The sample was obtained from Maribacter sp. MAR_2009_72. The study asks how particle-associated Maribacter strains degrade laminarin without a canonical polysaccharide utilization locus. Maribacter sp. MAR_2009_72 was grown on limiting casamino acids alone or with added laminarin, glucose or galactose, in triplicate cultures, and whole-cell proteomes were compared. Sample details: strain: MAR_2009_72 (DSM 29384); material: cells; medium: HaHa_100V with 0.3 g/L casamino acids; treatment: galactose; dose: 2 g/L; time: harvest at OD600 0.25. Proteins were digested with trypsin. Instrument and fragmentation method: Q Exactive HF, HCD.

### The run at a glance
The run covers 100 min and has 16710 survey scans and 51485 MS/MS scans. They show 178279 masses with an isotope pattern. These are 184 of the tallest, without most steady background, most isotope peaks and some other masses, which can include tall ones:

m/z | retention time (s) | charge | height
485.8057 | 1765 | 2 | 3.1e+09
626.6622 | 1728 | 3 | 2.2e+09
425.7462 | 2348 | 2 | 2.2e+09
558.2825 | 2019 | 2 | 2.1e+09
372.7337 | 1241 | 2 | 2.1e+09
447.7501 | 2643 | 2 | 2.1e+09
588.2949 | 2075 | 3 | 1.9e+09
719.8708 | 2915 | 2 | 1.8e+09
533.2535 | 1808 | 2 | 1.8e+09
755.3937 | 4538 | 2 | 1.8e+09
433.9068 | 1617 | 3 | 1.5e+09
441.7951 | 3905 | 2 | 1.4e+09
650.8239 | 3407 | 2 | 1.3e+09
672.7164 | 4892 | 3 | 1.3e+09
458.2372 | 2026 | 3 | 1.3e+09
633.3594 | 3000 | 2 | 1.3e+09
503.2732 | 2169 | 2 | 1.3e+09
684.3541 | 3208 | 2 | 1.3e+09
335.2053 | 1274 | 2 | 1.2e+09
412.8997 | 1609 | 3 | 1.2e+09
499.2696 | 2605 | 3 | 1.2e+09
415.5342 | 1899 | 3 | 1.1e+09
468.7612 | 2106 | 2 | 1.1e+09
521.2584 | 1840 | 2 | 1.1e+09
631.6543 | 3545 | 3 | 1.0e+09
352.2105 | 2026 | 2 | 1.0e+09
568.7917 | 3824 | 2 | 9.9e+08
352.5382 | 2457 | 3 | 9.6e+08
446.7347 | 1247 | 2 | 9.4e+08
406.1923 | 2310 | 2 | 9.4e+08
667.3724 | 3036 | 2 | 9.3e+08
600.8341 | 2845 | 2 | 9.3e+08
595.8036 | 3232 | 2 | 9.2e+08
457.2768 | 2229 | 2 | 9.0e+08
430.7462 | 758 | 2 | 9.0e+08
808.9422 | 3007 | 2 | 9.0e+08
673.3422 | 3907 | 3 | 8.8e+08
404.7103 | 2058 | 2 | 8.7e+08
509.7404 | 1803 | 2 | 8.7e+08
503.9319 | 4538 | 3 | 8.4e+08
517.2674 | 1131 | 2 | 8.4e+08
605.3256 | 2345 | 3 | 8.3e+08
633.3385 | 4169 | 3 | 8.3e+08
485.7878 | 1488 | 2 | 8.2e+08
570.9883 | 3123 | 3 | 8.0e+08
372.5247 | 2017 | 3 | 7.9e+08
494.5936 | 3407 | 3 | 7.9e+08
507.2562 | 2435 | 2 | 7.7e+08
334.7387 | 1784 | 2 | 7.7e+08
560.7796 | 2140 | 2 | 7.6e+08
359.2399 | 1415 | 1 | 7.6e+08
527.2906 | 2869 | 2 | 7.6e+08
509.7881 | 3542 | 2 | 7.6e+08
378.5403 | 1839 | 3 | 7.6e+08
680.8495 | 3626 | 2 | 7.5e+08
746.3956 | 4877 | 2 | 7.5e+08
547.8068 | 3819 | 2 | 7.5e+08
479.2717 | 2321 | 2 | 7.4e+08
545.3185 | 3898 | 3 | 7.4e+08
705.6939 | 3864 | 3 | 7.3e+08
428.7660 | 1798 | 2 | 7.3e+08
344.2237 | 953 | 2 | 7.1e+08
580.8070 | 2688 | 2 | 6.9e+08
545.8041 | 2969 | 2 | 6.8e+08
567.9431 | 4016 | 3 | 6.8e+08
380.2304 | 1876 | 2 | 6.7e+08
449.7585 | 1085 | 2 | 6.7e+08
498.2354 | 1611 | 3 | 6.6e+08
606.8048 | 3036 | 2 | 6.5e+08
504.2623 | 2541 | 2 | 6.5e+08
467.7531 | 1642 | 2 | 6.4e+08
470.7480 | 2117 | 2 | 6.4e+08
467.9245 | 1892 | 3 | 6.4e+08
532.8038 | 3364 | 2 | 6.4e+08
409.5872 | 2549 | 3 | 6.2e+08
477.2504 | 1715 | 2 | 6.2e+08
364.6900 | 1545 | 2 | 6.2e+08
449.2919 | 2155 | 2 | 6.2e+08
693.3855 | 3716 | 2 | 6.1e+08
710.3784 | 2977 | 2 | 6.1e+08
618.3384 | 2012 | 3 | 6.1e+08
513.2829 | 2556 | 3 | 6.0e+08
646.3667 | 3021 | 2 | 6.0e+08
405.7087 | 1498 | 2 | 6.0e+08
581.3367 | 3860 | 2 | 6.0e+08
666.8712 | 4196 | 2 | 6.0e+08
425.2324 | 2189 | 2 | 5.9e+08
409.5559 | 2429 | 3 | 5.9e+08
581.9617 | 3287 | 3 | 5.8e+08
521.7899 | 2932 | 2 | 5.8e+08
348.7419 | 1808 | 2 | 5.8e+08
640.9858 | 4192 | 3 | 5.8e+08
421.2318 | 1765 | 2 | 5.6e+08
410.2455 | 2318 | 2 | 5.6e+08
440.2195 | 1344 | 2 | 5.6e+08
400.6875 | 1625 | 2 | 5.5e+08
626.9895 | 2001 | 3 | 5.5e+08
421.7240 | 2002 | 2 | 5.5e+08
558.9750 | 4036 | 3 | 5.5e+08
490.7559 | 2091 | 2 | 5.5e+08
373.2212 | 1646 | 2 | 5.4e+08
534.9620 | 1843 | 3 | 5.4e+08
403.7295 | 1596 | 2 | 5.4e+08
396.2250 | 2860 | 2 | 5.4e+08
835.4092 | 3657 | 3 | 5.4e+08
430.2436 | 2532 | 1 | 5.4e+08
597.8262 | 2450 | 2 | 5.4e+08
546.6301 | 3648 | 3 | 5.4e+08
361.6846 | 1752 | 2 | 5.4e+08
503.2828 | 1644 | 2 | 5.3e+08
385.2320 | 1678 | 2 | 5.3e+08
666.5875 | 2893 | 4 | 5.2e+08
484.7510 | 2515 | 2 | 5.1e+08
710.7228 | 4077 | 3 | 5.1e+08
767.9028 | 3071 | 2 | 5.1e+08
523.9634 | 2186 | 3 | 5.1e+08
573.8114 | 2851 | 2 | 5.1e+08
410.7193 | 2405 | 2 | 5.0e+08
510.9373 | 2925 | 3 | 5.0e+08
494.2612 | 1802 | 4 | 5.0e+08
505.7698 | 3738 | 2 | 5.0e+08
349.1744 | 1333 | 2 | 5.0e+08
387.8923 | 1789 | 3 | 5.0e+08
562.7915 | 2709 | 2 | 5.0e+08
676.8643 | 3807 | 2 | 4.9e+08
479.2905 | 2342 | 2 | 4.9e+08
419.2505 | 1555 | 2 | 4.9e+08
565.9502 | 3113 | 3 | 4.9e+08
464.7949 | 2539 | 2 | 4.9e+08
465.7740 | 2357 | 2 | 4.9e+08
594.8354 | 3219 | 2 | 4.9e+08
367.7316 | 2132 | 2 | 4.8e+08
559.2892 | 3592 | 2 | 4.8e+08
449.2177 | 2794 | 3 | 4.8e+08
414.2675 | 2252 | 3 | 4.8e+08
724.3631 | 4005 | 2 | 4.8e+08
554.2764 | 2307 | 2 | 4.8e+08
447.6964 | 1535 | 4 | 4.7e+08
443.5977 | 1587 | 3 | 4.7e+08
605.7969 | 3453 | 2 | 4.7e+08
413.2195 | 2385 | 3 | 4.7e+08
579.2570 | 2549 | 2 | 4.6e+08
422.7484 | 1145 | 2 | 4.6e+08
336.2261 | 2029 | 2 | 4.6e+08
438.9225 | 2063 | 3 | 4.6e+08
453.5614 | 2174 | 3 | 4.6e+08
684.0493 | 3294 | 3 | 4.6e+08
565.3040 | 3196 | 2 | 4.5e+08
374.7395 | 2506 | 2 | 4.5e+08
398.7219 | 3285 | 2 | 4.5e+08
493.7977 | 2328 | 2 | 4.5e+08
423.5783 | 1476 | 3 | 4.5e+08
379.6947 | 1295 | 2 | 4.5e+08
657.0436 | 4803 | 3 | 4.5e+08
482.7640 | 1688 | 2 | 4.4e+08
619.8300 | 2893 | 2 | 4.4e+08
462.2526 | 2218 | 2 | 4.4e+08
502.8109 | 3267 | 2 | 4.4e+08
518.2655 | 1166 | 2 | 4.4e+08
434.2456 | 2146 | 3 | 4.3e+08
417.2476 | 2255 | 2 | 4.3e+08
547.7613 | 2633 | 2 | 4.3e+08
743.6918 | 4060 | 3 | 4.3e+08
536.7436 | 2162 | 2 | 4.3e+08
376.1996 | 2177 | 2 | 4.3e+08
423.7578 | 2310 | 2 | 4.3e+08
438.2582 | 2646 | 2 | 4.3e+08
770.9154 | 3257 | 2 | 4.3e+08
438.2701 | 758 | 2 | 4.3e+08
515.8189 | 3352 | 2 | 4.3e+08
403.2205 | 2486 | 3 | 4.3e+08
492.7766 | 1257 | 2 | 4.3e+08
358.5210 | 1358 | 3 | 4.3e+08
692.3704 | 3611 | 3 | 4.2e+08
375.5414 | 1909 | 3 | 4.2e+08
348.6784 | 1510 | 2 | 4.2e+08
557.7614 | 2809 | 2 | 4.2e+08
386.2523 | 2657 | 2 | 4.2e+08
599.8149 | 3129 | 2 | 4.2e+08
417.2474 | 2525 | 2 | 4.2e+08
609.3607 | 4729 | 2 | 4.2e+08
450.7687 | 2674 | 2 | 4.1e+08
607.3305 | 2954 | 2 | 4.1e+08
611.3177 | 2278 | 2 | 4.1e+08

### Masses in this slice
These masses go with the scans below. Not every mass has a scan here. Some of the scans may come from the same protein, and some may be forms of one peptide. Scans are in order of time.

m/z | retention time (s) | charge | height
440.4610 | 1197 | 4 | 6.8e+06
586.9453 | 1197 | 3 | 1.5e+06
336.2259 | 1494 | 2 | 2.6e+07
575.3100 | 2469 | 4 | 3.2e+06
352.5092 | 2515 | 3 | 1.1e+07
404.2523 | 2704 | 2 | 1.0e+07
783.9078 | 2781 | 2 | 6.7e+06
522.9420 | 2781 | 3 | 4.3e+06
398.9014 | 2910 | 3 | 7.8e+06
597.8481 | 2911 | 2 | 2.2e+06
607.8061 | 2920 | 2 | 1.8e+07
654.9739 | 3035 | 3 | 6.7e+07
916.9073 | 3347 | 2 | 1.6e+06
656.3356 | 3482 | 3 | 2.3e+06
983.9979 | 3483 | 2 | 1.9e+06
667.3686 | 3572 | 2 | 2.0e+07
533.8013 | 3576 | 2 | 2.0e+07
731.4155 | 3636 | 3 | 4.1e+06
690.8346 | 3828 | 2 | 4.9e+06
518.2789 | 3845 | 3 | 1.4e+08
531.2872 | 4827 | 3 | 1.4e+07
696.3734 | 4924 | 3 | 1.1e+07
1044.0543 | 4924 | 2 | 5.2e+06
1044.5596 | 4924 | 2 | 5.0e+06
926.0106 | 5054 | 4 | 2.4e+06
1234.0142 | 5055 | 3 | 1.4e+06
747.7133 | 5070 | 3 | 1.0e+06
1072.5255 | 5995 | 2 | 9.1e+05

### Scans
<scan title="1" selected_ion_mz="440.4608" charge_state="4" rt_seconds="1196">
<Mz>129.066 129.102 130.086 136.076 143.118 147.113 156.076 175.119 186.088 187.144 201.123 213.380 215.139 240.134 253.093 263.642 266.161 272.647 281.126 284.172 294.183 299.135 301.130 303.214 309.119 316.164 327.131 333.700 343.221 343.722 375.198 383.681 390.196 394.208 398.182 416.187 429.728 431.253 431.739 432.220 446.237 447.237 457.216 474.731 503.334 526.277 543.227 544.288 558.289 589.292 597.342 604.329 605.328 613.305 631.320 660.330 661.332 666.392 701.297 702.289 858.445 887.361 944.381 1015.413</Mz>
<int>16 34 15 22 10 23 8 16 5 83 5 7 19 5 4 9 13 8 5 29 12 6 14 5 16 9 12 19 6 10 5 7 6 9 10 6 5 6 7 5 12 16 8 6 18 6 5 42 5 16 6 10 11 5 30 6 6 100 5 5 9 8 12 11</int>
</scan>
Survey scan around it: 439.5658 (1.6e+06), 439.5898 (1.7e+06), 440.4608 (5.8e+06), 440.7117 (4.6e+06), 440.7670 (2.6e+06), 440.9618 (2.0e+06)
Fragment annotation:
147.113 y_1 +K
284.172 y_2 +H
447.237 y_3 +Y
544.288 y_4 +P
272.647 y_4++
631.320 y_5 +S
316.164 y_5++
858.445 y_8 +GGL
429.728 y_8++
129.066 b_2 +AG
1015.413 b_11
129.102 y_1-H2O
130.086 y_1-NH3
266.161 y_2-H2O
526.277 y_4-H2O
613.305 y_5-H2O
398.182 int. PYH
136.076 Imm-Y
Call: AGAYHNTGEGGLSPYHK (prob. 99%)

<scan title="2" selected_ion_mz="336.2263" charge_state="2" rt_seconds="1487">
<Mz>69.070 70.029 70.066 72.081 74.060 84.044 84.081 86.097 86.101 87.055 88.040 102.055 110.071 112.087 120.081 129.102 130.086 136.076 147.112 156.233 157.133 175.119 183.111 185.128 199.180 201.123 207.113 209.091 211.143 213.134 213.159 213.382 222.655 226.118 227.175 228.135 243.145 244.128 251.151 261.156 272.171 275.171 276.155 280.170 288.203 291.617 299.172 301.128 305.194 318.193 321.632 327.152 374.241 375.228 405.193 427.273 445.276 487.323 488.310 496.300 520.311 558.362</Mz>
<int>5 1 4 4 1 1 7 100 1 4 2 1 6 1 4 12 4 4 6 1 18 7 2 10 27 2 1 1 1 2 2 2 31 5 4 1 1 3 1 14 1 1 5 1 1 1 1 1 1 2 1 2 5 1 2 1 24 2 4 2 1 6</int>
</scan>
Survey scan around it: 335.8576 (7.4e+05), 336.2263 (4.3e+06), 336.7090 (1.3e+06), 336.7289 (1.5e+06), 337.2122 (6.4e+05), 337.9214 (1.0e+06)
Fragment annotation: none made
Call: unassigned

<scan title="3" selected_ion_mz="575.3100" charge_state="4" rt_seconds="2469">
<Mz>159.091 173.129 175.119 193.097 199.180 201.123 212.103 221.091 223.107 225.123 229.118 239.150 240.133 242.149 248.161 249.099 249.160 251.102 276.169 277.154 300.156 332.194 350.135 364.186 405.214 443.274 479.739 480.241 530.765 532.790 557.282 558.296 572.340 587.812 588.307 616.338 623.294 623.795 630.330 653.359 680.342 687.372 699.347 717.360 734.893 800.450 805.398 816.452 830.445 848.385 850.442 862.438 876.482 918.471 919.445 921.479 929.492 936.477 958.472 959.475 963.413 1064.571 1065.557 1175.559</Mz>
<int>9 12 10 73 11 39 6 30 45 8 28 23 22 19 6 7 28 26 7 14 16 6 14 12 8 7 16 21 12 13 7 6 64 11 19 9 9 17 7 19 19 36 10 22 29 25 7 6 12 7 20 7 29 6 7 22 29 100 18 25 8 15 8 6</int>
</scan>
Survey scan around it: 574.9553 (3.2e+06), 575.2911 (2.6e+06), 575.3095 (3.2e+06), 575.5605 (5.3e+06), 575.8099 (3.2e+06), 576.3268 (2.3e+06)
Fragment annotation:
936.477 y_8
1064.571 y_9 +K
532.790 y_9++
653.359 y_11++ +LQ
734.893 y_12++ +Y
630.330 b_6
717.360 b_7 +S
830.445 b_8 +L
680.342 b_18+++
918.471 y_8-H2O
919.445 y_8-NH3
587.812 y_10-H2O++
588.307 y_10-NH3++
699.347 b_7-H2O
364.186 int. SLY
405.214 int. YLQ
Call: LKEMGASLYLQKPSSYNQLK (prob. 90%)

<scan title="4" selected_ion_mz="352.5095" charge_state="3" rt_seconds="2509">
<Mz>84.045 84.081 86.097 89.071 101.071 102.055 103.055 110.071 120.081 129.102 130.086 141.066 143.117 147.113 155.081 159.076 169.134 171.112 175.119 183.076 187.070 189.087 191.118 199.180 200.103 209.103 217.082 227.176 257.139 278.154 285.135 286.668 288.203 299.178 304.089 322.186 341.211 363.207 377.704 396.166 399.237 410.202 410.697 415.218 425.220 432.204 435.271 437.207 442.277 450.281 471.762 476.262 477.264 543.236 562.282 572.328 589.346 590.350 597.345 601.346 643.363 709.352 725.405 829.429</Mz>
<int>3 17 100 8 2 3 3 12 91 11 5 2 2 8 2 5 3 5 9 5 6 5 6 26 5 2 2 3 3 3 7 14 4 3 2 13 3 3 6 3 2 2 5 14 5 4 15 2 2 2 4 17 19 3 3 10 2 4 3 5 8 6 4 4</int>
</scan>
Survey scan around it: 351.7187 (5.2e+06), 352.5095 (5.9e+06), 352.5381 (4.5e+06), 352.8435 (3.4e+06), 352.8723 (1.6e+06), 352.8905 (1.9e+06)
Fragment annotation:
147.113 y_1 +K
278.154 y_2 +M
425.220 y_3 +F
562.282 y_4 +H
709.352 y_5 +F
129.102 y_1-H2O
130.086 y_1-NH3
410.697 y_6-NH3++
191.118 a_2
432.204 int. FHF
84.045 Imm-Q-NH3
84.081 Imm-K-NH3
101.071 Imm-Q
110.071 Imm-H
120.081 Imm-F
Call: FAQFHFMK (prob. 90%)

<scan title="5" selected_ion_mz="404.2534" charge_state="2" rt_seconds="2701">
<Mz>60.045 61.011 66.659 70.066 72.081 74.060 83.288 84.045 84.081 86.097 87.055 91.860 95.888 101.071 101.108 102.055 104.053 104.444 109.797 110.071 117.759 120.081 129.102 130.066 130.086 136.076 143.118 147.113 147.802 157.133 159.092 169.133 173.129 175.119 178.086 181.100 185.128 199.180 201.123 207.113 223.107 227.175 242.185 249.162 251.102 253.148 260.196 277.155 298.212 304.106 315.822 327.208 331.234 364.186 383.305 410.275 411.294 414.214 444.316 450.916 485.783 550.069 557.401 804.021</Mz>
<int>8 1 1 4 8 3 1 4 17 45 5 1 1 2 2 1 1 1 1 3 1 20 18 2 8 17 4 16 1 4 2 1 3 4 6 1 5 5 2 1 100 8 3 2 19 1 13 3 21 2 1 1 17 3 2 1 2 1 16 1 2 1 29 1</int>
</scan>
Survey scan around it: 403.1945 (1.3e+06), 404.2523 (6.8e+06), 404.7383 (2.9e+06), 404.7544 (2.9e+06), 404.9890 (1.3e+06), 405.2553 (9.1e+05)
Fragment annotation:
147.113 y_1 +K
260.196 y_2 +L
331.234 y_3 +A
444.316 y_4 +I
557.401 y_5 +L
251.102 b_2 +SY
364.186 b_3 +L
129.102 y_1-H2O
130.086 y_1-NH3
242.185 y_2-H2O
60.045 a_1
223.107 a_2
157.133 int. IA-CO
185.128 int. IA
199.180 int. LI-CO
227.175 int. LI
277.155 int. YL
298.212 int. LIA
411.294 int. LIAL
84.081 Imm-K-NH3
86.097 Imm-L/I
101.108 Imm-K
136.076 Imm-Y
Call: SYLIALK (prob. 99%)

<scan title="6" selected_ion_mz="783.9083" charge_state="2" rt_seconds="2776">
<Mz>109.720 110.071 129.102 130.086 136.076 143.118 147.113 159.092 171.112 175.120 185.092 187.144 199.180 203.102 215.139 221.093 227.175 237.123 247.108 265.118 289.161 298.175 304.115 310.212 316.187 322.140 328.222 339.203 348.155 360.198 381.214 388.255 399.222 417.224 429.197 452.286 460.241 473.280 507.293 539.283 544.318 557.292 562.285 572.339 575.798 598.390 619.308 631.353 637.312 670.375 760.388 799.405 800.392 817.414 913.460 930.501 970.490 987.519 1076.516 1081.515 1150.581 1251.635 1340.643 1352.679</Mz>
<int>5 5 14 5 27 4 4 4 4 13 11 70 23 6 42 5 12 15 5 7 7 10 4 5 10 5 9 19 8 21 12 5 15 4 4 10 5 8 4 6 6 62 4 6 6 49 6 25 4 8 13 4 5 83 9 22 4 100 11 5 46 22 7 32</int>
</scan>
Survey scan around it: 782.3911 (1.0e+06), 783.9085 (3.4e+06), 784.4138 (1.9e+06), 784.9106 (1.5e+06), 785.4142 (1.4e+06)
Fragment annotation:
175.120 y_1 +R
289.161 y_2 +N
360.198 y_3 +A
473.280 y_4 +I
544.318 y_5 +A
631.353 y_6 +S
760.388 y_7 +E
817.414 y_8 +G
930.501 y_9 +L
987.519 y_10 +G
1150.581 y_11 +Y
575.798 y_11++
1251.635 y_12 +T
1352.679 y_13 +T
215.139 b_2 +TI
316.187 b_3 +T
637.312 b_6 +TYG
799.405 y_8-H2O
800.392 y_8-NH3
913.460 y_9-NH3
970.490 y_10-NH3
298.175 b_3-H2O
399.222 b_4-H2O
562.285 b_5-H2O
619.308 b_6-H2O
1076.516 b_11-H2O
187.144 a_2
143.118 int. GL-CO
171.112 int. GL
185.092 int. TT-H2O
203.102 int. TT
221.093 int. YG
237.123 int. TY-CO
247.108 int. TY-H2O
265.118 int. TY
322.140 int. TYG
136.076 Imm-Y
Call: TITTYGLGESAIANR (prob. 99%)
Probable second peptide in the scan: LITYYNELPPSEK (2+), giving y_1 147.113, b_2 227.175, b_3 328.222, y_4 460.241, y_5 557.292, y_6 670.375, y_11 1340.643

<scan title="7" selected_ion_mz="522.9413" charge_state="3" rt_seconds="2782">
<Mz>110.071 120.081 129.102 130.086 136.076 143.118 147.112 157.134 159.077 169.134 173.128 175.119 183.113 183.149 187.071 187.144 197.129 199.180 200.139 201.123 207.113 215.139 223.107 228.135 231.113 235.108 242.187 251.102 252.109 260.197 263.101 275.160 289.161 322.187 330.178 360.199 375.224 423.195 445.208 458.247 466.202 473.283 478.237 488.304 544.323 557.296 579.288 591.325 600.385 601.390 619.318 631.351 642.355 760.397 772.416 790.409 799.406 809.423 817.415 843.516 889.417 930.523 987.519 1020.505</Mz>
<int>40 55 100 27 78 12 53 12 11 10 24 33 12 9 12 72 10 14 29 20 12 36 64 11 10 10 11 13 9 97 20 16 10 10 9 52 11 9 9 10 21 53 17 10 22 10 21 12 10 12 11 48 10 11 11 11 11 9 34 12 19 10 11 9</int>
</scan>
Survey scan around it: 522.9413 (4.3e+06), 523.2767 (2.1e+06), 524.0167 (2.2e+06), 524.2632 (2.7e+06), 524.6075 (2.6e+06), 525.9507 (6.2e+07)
Same neutral mass as scan 6, at another charge and at about the same time. Recurring here: scan 6's y_2, y_3, y_4, y_5, y_6, y_7, y_8 and y_10.
Fragment annotation:
175.119 y_1 +R
289.161 y_2 +N
360.199 y_3 +A
473.283 y_4 +I
544.323 y_5 +A
631.351 y_6 +S
760.397 y_7 +E
817.415 y_8 +G
987.519 y_10 +GL
215.139 b_2 +TI
799.406 y_8-H2O
197.129 b_2-H2O
187.144 a_2
228.135 int. GLG
136.076 Imm-Y
Call: TITTYGLGESAIANR (prob. 99%)

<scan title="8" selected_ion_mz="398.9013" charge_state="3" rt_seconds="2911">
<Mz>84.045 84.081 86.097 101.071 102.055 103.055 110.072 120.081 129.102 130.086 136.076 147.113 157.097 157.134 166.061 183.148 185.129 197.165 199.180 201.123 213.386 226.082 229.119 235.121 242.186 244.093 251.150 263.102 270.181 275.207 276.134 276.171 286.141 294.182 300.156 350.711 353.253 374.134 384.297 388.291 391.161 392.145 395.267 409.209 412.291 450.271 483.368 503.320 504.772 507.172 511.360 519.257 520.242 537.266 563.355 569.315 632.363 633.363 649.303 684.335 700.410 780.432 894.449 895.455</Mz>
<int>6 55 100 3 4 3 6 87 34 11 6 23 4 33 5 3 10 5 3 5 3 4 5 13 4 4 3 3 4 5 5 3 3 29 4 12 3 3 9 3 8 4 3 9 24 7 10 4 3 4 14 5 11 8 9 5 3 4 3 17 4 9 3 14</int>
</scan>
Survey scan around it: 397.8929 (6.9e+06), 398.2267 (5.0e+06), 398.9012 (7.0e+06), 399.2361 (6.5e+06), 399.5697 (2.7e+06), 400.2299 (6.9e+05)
Fragment annotation:
147.113 y_1 +K
294.182 y_2 +F
409.209 y_3 +D
537.266 y_4 +Q
684.335 y_5 +F
242.186 b_2 +KL
412.291 b_4 +GI
511.360 b_5 +V
129.102 y_1-H2O
130.086 y_1-NH3
276.171 y_2-H2O
519.257 y_4-H2O
520.242 y_4-NH3
395.267 b_4-NH3
384.297 a_4
483.368 a_5
244.093 int. QD
263.102 int. DF
270.181 int. GIV
276.134 int. FQ
391.161 int. FQD
84.045 Imm-Q-NH3
84.081 Imm-K-NH3
86.097 Imm-L/I
101.071 Imm-Q
120.081 Imm-F
Call: KLGIVFQDFK (prob. 99%)

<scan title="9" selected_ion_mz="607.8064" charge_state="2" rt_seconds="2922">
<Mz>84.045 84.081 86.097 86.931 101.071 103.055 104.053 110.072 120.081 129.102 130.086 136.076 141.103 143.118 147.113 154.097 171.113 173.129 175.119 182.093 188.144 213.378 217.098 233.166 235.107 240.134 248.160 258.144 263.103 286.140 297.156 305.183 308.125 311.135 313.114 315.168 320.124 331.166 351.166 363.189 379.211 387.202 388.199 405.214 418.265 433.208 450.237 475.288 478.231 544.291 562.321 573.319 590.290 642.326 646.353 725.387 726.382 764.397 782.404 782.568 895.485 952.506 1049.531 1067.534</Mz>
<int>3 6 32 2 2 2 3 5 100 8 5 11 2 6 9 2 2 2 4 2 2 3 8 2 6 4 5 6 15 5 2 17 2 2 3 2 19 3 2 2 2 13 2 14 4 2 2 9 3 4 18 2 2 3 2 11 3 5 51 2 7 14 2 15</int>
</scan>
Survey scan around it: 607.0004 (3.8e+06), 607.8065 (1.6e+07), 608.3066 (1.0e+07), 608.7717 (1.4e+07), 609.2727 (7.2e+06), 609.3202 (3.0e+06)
Fragment annotation:
147.113 y_1 +K
248.160 y_2 +T
305.183 y_3 +G
418.265 y_4 +I
475.288 y_5 +G
562.321 y_6 +S
725.387 y_7 +Y
363.189 y_7++
782.404 y_8 +G
895.485 y_9 +L
952.506 y_10 +G
1067.534 y_11 +N(deam)
263.103 b_2 +FN(deam)
320.124 b_3 +G
433.208 b_4 +L
129.102 y_1-H2O
130.086 y_1-NH3
764.397 y_8-H2O
1049.531 y_11-H2O
235.107 a_2
405.214 a_4
143.118 int. GL-CO
171.113 int. GL
240.134 int. SGI-H2O
258.144 int. SGI
286.140 int. N(deam)GL
308.125 int. GYS
315.168 int. SGIG
84.081 Imm-K-NH3
86.097 Imm-L/I
120.081 Imm-F
136.076 Imm-Y
Call: FN(deam)GLGYSGIGTK (prob. 99%)

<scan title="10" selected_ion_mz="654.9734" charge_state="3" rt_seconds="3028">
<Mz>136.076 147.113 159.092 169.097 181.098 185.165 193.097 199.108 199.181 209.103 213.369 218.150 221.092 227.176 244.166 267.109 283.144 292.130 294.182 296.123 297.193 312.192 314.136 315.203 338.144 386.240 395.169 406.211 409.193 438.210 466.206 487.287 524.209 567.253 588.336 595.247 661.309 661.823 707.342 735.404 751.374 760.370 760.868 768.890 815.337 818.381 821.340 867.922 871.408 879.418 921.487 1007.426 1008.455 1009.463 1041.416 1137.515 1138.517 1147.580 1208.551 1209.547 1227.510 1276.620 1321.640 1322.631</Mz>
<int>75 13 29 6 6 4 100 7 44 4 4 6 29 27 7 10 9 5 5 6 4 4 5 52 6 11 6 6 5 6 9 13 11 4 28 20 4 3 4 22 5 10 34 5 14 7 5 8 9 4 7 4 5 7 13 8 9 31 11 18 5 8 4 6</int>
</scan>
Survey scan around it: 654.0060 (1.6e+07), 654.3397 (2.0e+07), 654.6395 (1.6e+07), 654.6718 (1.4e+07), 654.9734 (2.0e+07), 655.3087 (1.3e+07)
Fragment annotation:
147.113 y_1 +K
218.150 y_2 +A
315.203 y_3 +P
386.240 y_4 +A
487.287 y_5 +T
588.336 y_6 +T
735.404 y_7 +F
921.487 y_8 +W
1147.580 y_10 +PE
1276.620 y_11 +E
707.342 y_12++ +H
871.408 y_16++
221.092 b_2 +GY
292.130 b_3 +A
815.337 b_8
1227.510 b_11 +PEW
297.193 y_3-H2O
193.097 a_2
169.097 int. AP
209.103 int. AH
267.109 int. HE
338.144 int. AHE
395.169 int. DAAH
136.076 Imm-Y
159.092 Imm-W
Call: GYADAAHEPEWFTTAPAK isolated at M+1 (prob. 99%)

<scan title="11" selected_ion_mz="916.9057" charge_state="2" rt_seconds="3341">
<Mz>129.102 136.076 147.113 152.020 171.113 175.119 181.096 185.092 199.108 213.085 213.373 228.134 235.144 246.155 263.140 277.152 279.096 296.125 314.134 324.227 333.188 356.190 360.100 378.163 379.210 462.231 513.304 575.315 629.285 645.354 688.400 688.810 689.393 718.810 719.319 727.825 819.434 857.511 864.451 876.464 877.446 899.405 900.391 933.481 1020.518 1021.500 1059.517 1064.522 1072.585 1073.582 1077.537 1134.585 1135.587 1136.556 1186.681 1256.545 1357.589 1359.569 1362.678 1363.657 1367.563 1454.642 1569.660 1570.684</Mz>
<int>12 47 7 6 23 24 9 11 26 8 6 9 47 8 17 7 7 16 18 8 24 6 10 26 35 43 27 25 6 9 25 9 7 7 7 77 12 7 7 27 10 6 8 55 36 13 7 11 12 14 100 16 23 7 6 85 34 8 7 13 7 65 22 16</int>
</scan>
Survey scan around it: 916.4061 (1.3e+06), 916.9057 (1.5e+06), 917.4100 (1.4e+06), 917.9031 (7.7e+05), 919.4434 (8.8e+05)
Fragment annotation: none made
Call: no reliable match

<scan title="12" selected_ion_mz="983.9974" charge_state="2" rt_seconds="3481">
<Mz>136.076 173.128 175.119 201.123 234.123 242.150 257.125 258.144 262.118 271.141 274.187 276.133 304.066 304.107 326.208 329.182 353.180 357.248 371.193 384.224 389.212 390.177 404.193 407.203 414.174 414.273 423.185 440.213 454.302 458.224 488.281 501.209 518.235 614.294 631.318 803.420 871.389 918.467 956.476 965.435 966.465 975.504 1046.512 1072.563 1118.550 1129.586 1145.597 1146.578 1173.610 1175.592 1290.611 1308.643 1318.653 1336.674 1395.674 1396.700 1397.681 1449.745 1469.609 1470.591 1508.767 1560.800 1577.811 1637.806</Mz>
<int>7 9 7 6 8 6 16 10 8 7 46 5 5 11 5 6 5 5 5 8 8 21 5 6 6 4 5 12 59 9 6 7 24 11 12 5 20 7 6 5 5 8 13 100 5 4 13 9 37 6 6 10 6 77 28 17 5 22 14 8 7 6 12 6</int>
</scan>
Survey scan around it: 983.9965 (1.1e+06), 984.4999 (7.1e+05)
Fragment annotation:
357.248 y_3 +PIK
454.302 y_4 +P
803.420 y_7 +EGY
918.467 y_8 +D
1046.512 y_9 +Q
1145.597 y_10 +V
1308.643 y_11 +Y
1395.674 y_12 +S
1508.767 y_13 +I
1637.806 y_14 +E
201.123 b_2 +SL
258.144 b_3 +G
329.182 b_4 +A
458.224 b_5 +E
440.213 b_5-H2O
173.128 a_2
242.150 int. LGA
371.193 int. LGAE
136.076 Imm-Y
Call: SLGAEISYVQDEGYPPIK isolated at M+1 (prob. 99%)

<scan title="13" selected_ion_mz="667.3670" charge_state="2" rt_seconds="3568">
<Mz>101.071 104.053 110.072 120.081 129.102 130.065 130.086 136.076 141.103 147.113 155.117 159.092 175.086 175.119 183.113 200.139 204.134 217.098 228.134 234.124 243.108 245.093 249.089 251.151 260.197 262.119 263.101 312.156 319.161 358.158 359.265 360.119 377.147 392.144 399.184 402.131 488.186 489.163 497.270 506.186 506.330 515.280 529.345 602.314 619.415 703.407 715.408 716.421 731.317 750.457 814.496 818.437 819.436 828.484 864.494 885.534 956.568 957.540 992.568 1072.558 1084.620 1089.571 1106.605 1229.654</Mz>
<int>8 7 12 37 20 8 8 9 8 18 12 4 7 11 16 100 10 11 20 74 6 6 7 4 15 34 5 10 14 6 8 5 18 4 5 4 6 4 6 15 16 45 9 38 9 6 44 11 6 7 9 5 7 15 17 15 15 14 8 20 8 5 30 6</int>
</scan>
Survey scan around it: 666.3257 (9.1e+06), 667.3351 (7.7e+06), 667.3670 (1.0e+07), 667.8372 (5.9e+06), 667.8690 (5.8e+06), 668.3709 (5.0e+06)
Fragment annotation:
147.113 y_1 +K
260.197 y_2 +L
359.265 y_3 +V
506.330 y_4 +F
619.415 y_5 +L
750.457 y_6 +M
864.494 y_7 +N
992.568 y_8 +Q
1106.605 y_9 +N
228.134 b_2 +NI
129.102 y_1-H2O
130.086 y_1-NH3
1089.571 y_9-NH3
200.139 a_2
101.071 Imm-Q
104.053 Imm-M
120.081 Imm-F
Call: NINQNMLFVLK (prob. 99%)

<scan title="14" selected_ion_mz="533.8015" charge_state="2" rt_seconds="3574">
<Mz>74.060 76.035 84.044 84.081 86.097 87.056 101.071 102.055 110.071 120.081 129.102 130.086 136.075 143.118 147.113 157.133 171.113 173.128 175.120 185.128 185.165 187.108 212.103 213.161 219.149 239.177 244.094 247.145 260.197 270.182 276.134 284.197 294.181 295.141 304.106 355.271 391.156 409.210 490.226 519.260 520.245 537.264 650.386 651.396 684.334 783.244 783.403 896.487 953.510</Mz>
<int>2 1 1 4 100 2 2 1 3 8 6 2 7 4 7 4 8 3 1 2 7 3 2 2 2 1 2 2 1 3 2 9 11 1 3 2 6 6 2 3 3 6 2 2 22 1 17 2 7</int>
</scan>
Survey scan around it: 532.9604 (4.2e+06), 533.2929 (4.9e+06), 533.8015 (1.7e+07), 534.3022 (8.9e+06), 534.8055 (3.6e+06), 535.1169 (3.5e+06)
Against scan 8, this peptide measures about 128.09 Da lighter. Shared peaks include scan 8's y_1, y_2, y_3, y_4 and y_5. Shifted by that mass: scan 8's b_4 to 284.197 (b_3 here).
Fragment annotation:
147.113 y_1 +K
294.181 y_2 +F
409.210 y_3 +D
537.264 y_4 +Q
684.334 y_5 +F
783.403 y_6 +V
896.487 y_7 +I
953.510 y_8 +G
171.113 b_2 +LG
284.197 b_3 +I
129.102 y_1-H2O
130.086 y_1-NH3
519.260 y_4-H2O
520.245 y_4-NH3
143.118 a_2
185.165 int. IV-CO
213.161 int. IV
219.149 int. VF-CO
244.094 int. QD
247.145 int. VF
270.182 int. GIV
276.134 int. FQ
84.044 Imm-Q-NH3
84.081 Imm-K-NH3
86.097 Imm-L/I
101.071 Imm-Q
120.081 Imm-F
Call: LGIVFQDFK (prob. 99%)

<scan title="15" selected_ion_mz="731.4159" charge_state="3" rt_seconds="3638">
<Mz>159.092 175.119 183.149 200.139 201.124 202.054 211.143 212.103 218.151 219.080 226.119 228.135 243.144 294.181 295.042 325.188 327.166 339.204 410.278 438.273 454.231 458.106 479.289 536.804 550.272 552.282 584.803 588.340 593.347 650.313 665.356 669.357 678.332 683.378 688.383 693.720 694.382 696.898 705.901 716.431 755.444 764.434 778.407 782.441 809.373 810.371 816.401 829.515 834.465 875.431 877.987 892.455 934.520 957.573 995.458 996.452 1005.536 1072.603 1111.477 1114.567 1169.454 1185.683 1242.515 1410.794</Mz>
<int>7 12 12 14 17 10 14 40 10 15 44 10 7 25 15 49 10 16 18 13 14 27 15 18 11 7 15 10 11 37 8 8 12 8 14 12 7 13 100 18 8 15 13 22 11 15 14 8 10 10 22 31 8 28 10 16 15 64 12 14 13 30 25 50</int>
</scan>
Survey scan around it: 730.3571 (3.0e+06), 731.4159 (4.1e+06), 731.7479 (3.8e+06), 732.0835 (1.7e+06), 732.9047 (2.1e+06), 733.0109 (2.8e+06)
Fragment annotation:
218.151 y_2 +AK
588.340 y_5 +ELQ
716.431 y_6 +K
829.515 y_7 +I
957.573 y_9 +GA
479.289 y_9++
1072.603 y_10 +N(deam)
536.804 y_10++
1185.683 y_11 +L
593.347 y_11++
1410.794 y_13 +PQ
705.901 y_13++
755.444 y_14++ +V
834.465 y_16++ +AS
877.987 y_17++ +S
934.520 y_18++ +I
693.720 y_20+++ +PN
211.143 b_2 +LP
325.188 b_3 +N
438.273 b_4 +I
683.378 b_7 +SAS
782.441 b_8 +V
200.139 y_2-H2O
201.124 y_2-NH3
696.898 y_13-H2O++
665.356 b_7-H2O
764.434 b_8-H2O
183.149 a_2
410.278 a_4
212.103 int. PN
226.119 int. PQ
228.135 int. NI
339.204 int. PQL
454.231 int. PQLN(deam)
Call: LPNISASVPQLN(deam)GAIKELQAK (prob. 99%)

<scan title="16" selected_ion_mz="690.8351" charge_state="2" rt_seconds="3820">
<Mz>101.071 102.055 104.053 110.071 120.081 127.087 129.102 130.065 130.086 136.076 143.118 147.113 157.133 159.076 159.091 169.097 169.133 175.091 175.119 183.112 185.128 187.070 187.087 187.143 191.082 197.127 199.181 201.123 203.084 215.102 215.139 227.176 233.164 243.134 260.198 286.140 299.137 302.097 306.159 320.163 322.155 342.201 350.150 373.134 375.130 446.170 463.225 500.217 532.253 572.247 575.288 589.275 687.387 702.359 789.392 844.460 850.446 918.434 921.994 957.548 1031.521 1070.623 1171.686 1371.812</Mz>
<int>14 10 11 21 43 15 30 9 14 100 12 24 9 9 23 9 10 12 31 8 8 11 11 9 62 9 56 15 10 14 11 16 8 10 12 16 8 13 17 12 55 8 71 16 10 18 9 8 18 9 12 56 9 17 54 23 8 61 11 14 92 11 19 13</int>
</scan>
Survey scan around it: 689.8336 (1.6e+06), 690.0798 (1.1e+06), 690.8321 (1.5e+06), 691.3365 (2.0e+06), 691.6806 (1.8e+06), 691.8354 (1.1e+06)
Fragment annotation:
175.119 y_1 +R
306.159 y_2 +M
532.253 y_4 +PE
589.275 y_5 +G
702.359 y_6 +I
789.392 y_7 +S
918.434 y_8 +E
1031.521 y_9 +L
350.150 b_2 +YW
572.247 y_5-NH3
286.140 y_5-H2O++
322.155 a_2
183.112 int. SI-H2O
201.123 int. SI
215.139 int. LE-CO
243.134 int. LE
102.055 Imm-E
104.053 Imm-M
136.076 Imm-Y
159.091 Imm-W
Call: YWLESIGPEMR (prob. 99%)

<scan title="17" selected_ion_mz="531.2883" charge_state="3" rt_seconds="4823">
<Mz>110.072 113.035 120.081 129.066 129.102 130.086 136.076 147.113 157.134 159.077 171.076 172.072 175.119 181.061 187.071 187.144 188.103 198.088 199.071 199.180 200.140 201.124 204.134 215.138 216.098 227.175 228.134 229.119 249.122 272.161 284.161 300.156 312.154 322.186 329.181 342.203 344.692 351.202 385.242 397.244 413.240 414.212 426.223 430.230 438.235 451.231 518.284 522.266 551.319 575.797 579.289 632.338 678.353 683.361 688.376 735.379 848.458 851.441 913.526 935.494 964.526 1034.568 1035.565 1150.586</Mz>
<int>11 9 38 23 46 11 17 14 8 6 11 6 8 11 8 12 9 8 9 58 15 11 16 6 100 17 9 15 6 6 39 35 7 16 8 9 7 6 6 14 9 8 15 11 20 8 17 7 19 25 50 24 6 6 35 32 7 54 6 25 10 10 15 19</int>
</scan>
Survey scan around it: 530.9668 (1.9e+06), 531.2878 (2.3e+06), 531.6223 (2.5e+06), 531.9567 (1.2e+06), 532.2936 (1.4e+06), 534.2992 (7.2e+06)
Fragment annotation:
147.113 y_1 +K
204.134 y_2 +G
351.202 y_3 +F
438.235 y_4 +S
551.319 y_5 +L
688.376 y_6 +H
344.692 y_6++
851.441 y_7 +Y
426.223 y_7++
964.526 y_8 +I
1035.565 y_9 +A
518.284 y_9++
1150.586 y_10 +D
575.797 y_10++
632.338 y_11++ +L
216.098 b_2 +TN
329.181 b_3 +I
129.102 y_1-H2O
130.086 y_1-NH3
198.088 b_2-H2O
199.071 b_2-NH3
312.154 b_3-NH3
188.103 a_2
159.077 int. DA-CO
187.071 int. DA
200.140 int. NI-CO
201.124 int. LS
228.134 int. NI
229.119 int. LD
300.156 int. LDA
342.203 int. ILD
413.240 int. ILDA
414.212 int. IYH
110.072 Imm-H
120.081 Imm-F
136.076 Imm-Y
Call: TNILDAIYHLSFGK (prob. 99%)
Probable second peptide in the scan: LLSDKVSIGVGAEFR (3+), giving y_1 175.119, b_2 227.175, y_2 322.186, y_3 451.231, y_4 522.266, y_5 579.289, y_6 678.353, y_7 735.379, y_8 848.458, y_9 935.494, y_10 1034.568

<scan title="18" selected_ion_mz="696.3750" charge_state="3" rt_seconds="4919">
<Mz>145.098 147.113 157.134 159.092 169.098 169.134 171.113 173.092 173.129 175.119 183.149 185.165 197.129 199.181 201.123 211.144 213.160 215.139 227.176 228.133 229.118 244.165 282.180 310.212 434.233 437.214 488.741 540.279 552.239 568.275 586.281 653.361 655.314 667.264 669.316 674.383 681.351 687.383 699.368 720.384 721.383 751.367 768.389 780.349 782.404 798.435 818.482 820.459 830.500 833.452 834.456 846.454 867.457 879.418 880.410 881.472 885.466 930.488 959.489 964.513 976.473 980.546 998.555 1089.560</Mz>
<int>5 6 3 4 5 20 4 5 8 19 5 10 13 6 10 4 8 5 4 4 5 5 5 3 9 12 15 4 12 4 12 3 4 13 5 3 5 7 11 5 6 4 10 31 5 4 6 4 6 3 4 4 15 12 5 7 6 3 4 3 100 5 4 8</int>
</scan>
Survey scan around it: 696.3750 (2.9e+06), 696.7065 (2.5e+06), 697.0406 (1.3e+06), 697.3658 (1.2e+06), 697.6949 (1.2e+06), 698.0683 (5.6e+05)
Fragment annotation:
175.119 y_1 +R
437.214 y_3 +FD
552.239 y_4 +D
667.264 y_5 +D
780.349 y_6 +L
879.418 y_7 +V
976.473 y_8 +P
488.741 y_8++
1089.560 y_9 +L
173.092 b_2 +TA
586.281 b_6
699.368 b_7 +I
798.435 b_8 +V
885.466 b_9 +S
998.555 b_10 +L
568.275 b_6-H2O
681.351 b_7-H2O
867.457 b_9-H2O
980.546 b_10-H2O
145.098 a_2
169.134 int. PV-CO
173.129 int. SL-CO
183.149 int. LP-CO
185.165 int. VI-CO
197.129 int. PV
199.181 int. LL-CO
201.123 int. SL
211.144 int. LP
213.160 int. VI
227.176 int. LL
229.118 int. EV
310.212 int. LPV
Call: TAGQEVIVSLLPVLDDFDR (prob. 99%)

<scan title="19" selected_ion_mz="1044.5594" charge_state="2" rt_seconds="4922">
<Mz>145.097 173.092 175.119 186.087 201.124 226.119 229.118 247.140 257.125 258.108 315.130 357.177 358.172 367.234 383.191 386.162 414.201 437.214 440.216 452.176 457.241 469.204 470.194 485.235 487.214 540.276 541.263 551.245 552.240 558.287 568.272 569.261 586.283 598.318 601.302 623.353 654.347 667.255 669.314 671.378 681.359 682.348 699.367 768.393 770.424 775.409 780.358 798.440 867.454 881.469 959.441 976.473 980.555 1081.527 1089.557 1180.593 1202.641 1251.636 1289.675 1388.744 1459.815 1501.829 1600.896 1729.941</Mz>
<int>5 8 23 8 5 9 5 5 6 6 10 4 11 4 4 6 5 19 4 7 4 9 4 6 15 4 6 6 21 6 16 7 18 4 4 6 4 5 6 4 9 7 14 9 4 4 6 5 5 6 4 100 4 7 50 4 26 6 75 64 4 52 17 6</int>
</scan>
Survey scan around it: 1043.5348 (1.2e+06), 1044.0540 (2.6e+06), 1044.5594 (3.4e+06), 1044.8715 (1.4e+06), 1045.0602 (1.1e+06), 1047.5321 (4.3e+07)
Fragment annotation:
175.119 y_1 +R
437.214 y_3 +FD
552.240 y_4 +D
780.358 y_6 +LD
976.473 y_8 +PV
1089.557 y_9 +L
1202.641 y_10 +L
1289.675 y_11 +S
1388.744 y_12 +V
1501.829 y_13 +I
1600.896 y_14 +V
1729.941 y_15 +E
173.092 b_2 +TA
358.172 b_4 +GQ
487.214 b_5 +E
586.283 b_6 +V
699.367 b_7 +I
798.440 b_8 +V
959.441 y_8-NH3
469.204 b_5-H2O
568.272 b_6-H2O
569.261 b_6-NH3
681.359 b_7-H2O
867.454 b_9-H2O
145.097 a_2
558.287 a_6
186.087 int. GQ
201.124 int. SL
229.118 int. EV
257.125 int. AGQ
258.108 int. QE
315.130 int. GQE
357.177 int. QEV
414.201 int. GQEV
Call: TAGQEVIVSLLPVLDDFDR isolated at M+1 (prob. 99%)

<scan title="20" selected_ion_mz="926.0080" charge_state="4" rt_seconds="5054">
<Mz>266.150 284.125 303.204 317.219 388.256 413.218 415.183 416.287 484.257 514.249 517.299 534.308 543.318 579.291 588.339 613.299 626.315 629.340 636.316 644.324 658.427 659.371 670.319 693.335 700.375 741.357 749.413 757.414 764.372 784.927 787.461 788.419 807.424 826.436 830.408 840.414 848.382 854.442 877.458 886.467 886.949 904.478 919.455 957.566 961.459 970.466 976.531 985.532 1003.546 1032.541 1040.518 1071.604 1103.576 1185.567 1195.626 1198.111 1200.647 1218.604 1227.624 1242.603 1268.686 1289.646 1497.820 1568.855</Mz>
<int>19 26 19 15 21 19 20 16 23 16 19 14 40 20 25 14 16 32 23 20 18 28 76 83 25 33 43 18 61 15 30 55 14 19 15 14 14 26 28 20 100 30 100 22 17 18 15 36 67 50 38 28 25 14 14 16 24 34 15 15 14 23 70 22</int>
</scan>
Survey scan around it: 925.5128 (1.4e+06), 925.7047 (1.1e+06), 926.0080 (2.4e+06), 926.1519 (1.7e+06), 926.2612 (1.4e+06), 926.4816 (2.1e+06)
Fragment annotation:
303.204 y_3 +VGK
416.287 y_4 +L
787.461 y_7 +ELE
957.566 y_9 +GL
1071.604 y_10 +N
1200.647 y_11 +E
1497.820 y_14 +PSL
749.413 y_14++
1568.855 y_15 +A
784.927 y_15++
543.318 b_5
826.436 b_8 +PAD
1227.624 b_12
830.408 b_16-H2O++
886.949 b_17-H2O++
284.125 int. PAD
Call: DKVSLPADVSSQYISSLLLIAPSLENGLELELVGK isolated at M+3 (prob. 85%); anything else (prob. 15%)

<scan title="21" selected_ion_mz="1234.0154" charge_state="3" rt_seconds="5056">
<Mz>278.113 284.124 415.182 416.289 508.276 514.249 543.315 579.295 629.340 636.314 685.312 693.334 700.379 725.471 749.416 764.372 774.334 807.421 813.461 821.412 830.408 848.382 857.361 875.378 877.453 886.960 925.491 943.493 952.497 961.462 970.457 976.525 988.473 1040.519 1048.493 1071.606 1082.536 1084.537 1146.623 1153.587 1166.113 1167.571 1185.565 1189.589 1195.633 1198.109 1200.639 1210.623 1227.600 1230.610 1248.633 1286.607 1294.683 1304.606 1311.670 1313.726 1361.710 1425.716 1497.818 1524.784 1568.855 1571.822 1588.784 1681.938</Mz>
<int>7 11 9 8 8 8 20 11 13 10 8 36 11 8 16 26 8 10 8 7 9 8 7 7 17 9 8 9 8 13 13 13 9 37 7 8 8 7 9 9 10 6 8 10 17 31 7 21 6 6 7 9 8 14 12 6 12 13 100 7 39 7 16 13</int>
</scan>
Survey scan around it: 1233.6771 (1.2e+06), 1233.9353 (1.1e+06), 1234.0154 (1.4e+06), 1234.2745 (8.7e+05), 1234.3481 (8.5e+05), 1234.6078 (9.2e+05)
Fragment annotation:
416.289 y_4
1071.606 y_10
1200.639 y_11 +E
1313.726 y_12 +L
1497.818 y_14 +PS
749.416 y_14++
1568.855 y_15 +A
1681.938 y_16 +I
543.315 b_5
925.491 b_9
1227.600 b_12 +SSQ
952.497 b_18++
1082.536 b_11-NH3
830.408 b_16-H2O++
886.960 b_17-H2O++
943.493 b_18-H2O++
284.124 int. PAD
Call: DKVSLPADVSSQYISSLLLIAPSLENGLELELVGK isolated at M+2 (prob. 90%)

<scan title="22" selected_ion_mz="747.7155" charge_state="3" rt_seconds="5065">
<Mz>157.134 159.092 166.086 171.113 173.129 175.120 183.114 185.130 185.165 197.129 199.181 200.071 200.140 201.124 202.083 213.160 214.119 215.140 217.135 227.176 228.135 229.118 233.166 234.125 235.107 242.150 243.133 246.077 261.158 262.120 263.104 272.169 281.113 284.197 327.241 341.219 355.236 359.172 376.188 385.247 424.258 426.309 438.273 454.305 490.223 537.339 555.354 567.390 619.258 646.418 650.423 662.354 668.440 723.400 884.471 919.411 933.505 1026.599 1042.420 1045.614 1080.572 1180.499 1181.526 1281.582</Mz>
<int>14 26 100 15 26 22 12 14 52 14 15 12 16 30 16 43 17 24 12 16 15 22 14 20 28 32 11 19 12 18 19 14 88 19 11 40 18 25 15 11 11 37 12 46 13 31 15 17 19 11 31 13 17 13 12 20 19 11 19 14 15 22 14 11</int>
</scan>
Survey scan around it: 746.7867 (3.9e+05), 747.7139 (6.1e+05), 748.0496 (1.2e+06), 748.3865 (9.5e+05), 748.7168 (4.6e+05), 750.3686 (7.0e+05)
Fragment annotation:
166.086 y_1 +F
281.113 y_2 +D
213.160 b_2 +VL
284.197 b_3 +A
341.219 b_4 +G
454.305 b_5 +I
567.390 b_6 +L
668.440 b_7 +T
1026.599 b_10 +PFN
263.104 y_2-H2O
376.188 y_3-H2O
650.423 b_7-H2O
185.165 a_2
426.309 a_5
242.150 int. LAG
355.236 int. LAGI
359.172 int. PFN
385.247 int. GILT
619.258 int. PFNME
Call: VLAGILTPFNMESNVNFLDF (prob. 90%)

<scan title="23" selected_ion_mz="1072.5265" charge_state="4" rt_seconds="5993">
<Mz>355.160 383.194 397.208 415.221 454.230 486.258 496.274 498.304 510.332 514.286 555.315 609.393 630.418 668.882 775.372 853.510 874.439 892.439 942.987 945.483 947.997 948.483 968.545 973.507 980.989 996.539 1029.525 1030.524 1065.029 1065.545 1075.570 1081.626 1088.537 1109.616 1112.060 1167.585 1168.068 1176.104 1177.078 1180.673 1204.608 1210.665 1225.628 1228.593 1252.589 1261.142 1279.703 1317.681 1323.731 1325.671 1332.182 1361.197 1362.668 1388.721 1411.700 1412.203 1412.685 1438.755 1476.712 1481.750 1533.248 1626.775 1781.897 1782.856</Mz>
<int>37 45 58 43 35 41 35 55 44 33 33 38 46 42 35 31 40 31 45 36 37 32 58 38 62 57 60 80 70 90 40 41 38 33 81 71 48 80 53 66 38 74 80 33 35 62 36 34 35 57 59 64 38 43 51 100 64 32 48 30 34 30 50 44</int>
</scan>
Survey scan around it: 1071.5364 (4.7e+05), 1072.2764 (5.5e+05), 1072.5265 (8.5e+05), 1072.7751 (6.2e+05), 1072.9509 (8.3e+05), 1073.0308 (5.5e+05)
Fragment annotation:
630.418 y_5
1075.570 y_9
1204.608 y_10 +E
1317.681 y_11 +L
945.483 y_16++
980.989 y_17++ +A
1030.524 y_18++ +V
1112.060 y_19++ +Y
1176.104 y_20++ +Q
1225.628 y_21++ +V
1261.142 y_22++ +A
1325.671 y_23++ +E
1361.197 y_24++ +A
1411.700 y_25++ +T
1533.248 y_27++ +NE
415.221 b_4
514.286 b_5 +V
486.258 y_8-NH3++
1167.585 y_20-NH3++
397.208 b_4-H2O
496.274 b_5-H2O
1412.203 y_25++ isotope
Call: VDLSVAFTSNWNETAEAVQYVAASNHYLESWGDIEIKK isolated at M+2 (prob. 80%); anything else (prob. 20%)

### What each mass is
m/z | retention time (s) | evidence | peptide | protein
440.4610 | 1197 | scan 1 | AGAYHNTGEGGLSPYHK | Glutamate synthase domain-containing protein 2 (A0ABY0UGA0)
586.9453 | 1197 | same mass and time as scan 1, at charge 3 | AGAYHNTGEGGLSPYHK | Glutamate synthase domain-containing protein 2 (A0ABY0UGA0)
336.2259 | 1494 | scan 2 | unknown | -
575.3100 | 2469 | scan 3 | LKEMGASLYLQKPSSYNQLK | -
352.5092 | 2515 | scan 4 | FAQFHFMK | recF
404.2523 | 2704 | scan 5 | SYLIALK | recF
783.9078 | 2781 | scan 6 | TITTYGLGESAIANR | -
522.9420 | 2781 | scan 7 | TITTYGLGESAIANR | -
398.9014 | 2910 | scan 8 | KLGIVFQDFK | Cell division ATP-binding protein FtsE (A0A223VBH2)
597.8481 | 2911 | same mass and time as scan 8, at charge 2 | KLGIVFQDFK | Cell division ATP-binding protein FtsE (A0A223VBH2)
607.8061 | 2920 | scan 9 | FN(deam)GLGYSGIGTK | -
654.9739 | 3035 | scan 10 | GYADAAHEPEWFTTAPAK isolated at M+1 | -
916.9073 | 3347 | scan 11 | unknown | -
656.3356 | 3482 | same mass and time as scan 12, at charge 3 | SLGAEISYVQDEGYPPIK isolated at M+1 | -
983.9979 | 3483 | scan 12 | SLGAEISYVQDEGYPPIK isolated at M+1 | -
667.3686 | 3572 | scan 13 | NINQNMLFVLK | Cell division ATP-binding protein FtsE (A0A223VBH2)
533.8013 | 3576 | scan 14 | LGIVFQDFK | Cell division ATP-binding protein FtsE (A0A223VBH2)
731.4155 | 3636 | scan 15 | LPNISASVPQLN(deam)GAIKELQAK | -
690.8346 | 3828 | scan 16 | YWLESIGPEMR | Glutamate synthase domain-containing protein 2 (A0ABY0UGA0)
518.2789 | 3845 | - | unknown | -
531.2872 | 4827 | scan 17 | TNILDAIYHLSFGK | recF
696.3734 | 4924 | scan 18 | TAGQEVIVSLLPVLDDFDR | grpE
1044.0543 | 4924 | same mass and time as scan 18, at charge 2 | TAGQEVIVSLLPVLDDFDR | grpE
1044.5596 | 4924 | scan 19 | TAGQEVIVSLLPVLDDFDR isolated at M+1 | grpE
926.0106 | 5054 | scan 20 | DKVSLPADVSSQYISSLLLIAPSLENGLELELVGK isolated at M+3 | -
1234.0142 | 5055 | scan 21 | DKVSLPADVSSQYISSLLLIAPSLENGLELELVGK isolated at M+2 | -
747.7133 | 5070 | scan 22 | VLAGILTPFNMESNVNFLDF | -
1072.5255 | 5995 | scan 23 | VDLSVAFTSNWNETAEAVQYVAASNHYLESWGDIEIKK isolated at M+2 (uncertain) | -

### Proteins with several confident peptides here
- Scans 1 and 16: 2 peptides of Glutamate synthase domain-containing protein 2 (SAMN05192545_1752, A0ABY0UGA0, Maribacter dokdonensis). These scans cover residues 49-59 and 176-192 of its 518 residues.
- Scans 4, 5 and 17: 3 peptides of DNA replication and repair protein RecF (recF, A0ABY0UJE6, Maribacter dokdonensis). These scans cover residues 37-50 and 281-295 of its 359 residues.
- Scans 8, 13 and 14: 3 peptides of Cell division ATP-binding protein FtsE (CJ263_02970, A0A223VBH2, Maribacter cobaltidurans). These scans cover residues 83-92 and 98-108 of its 227 residues.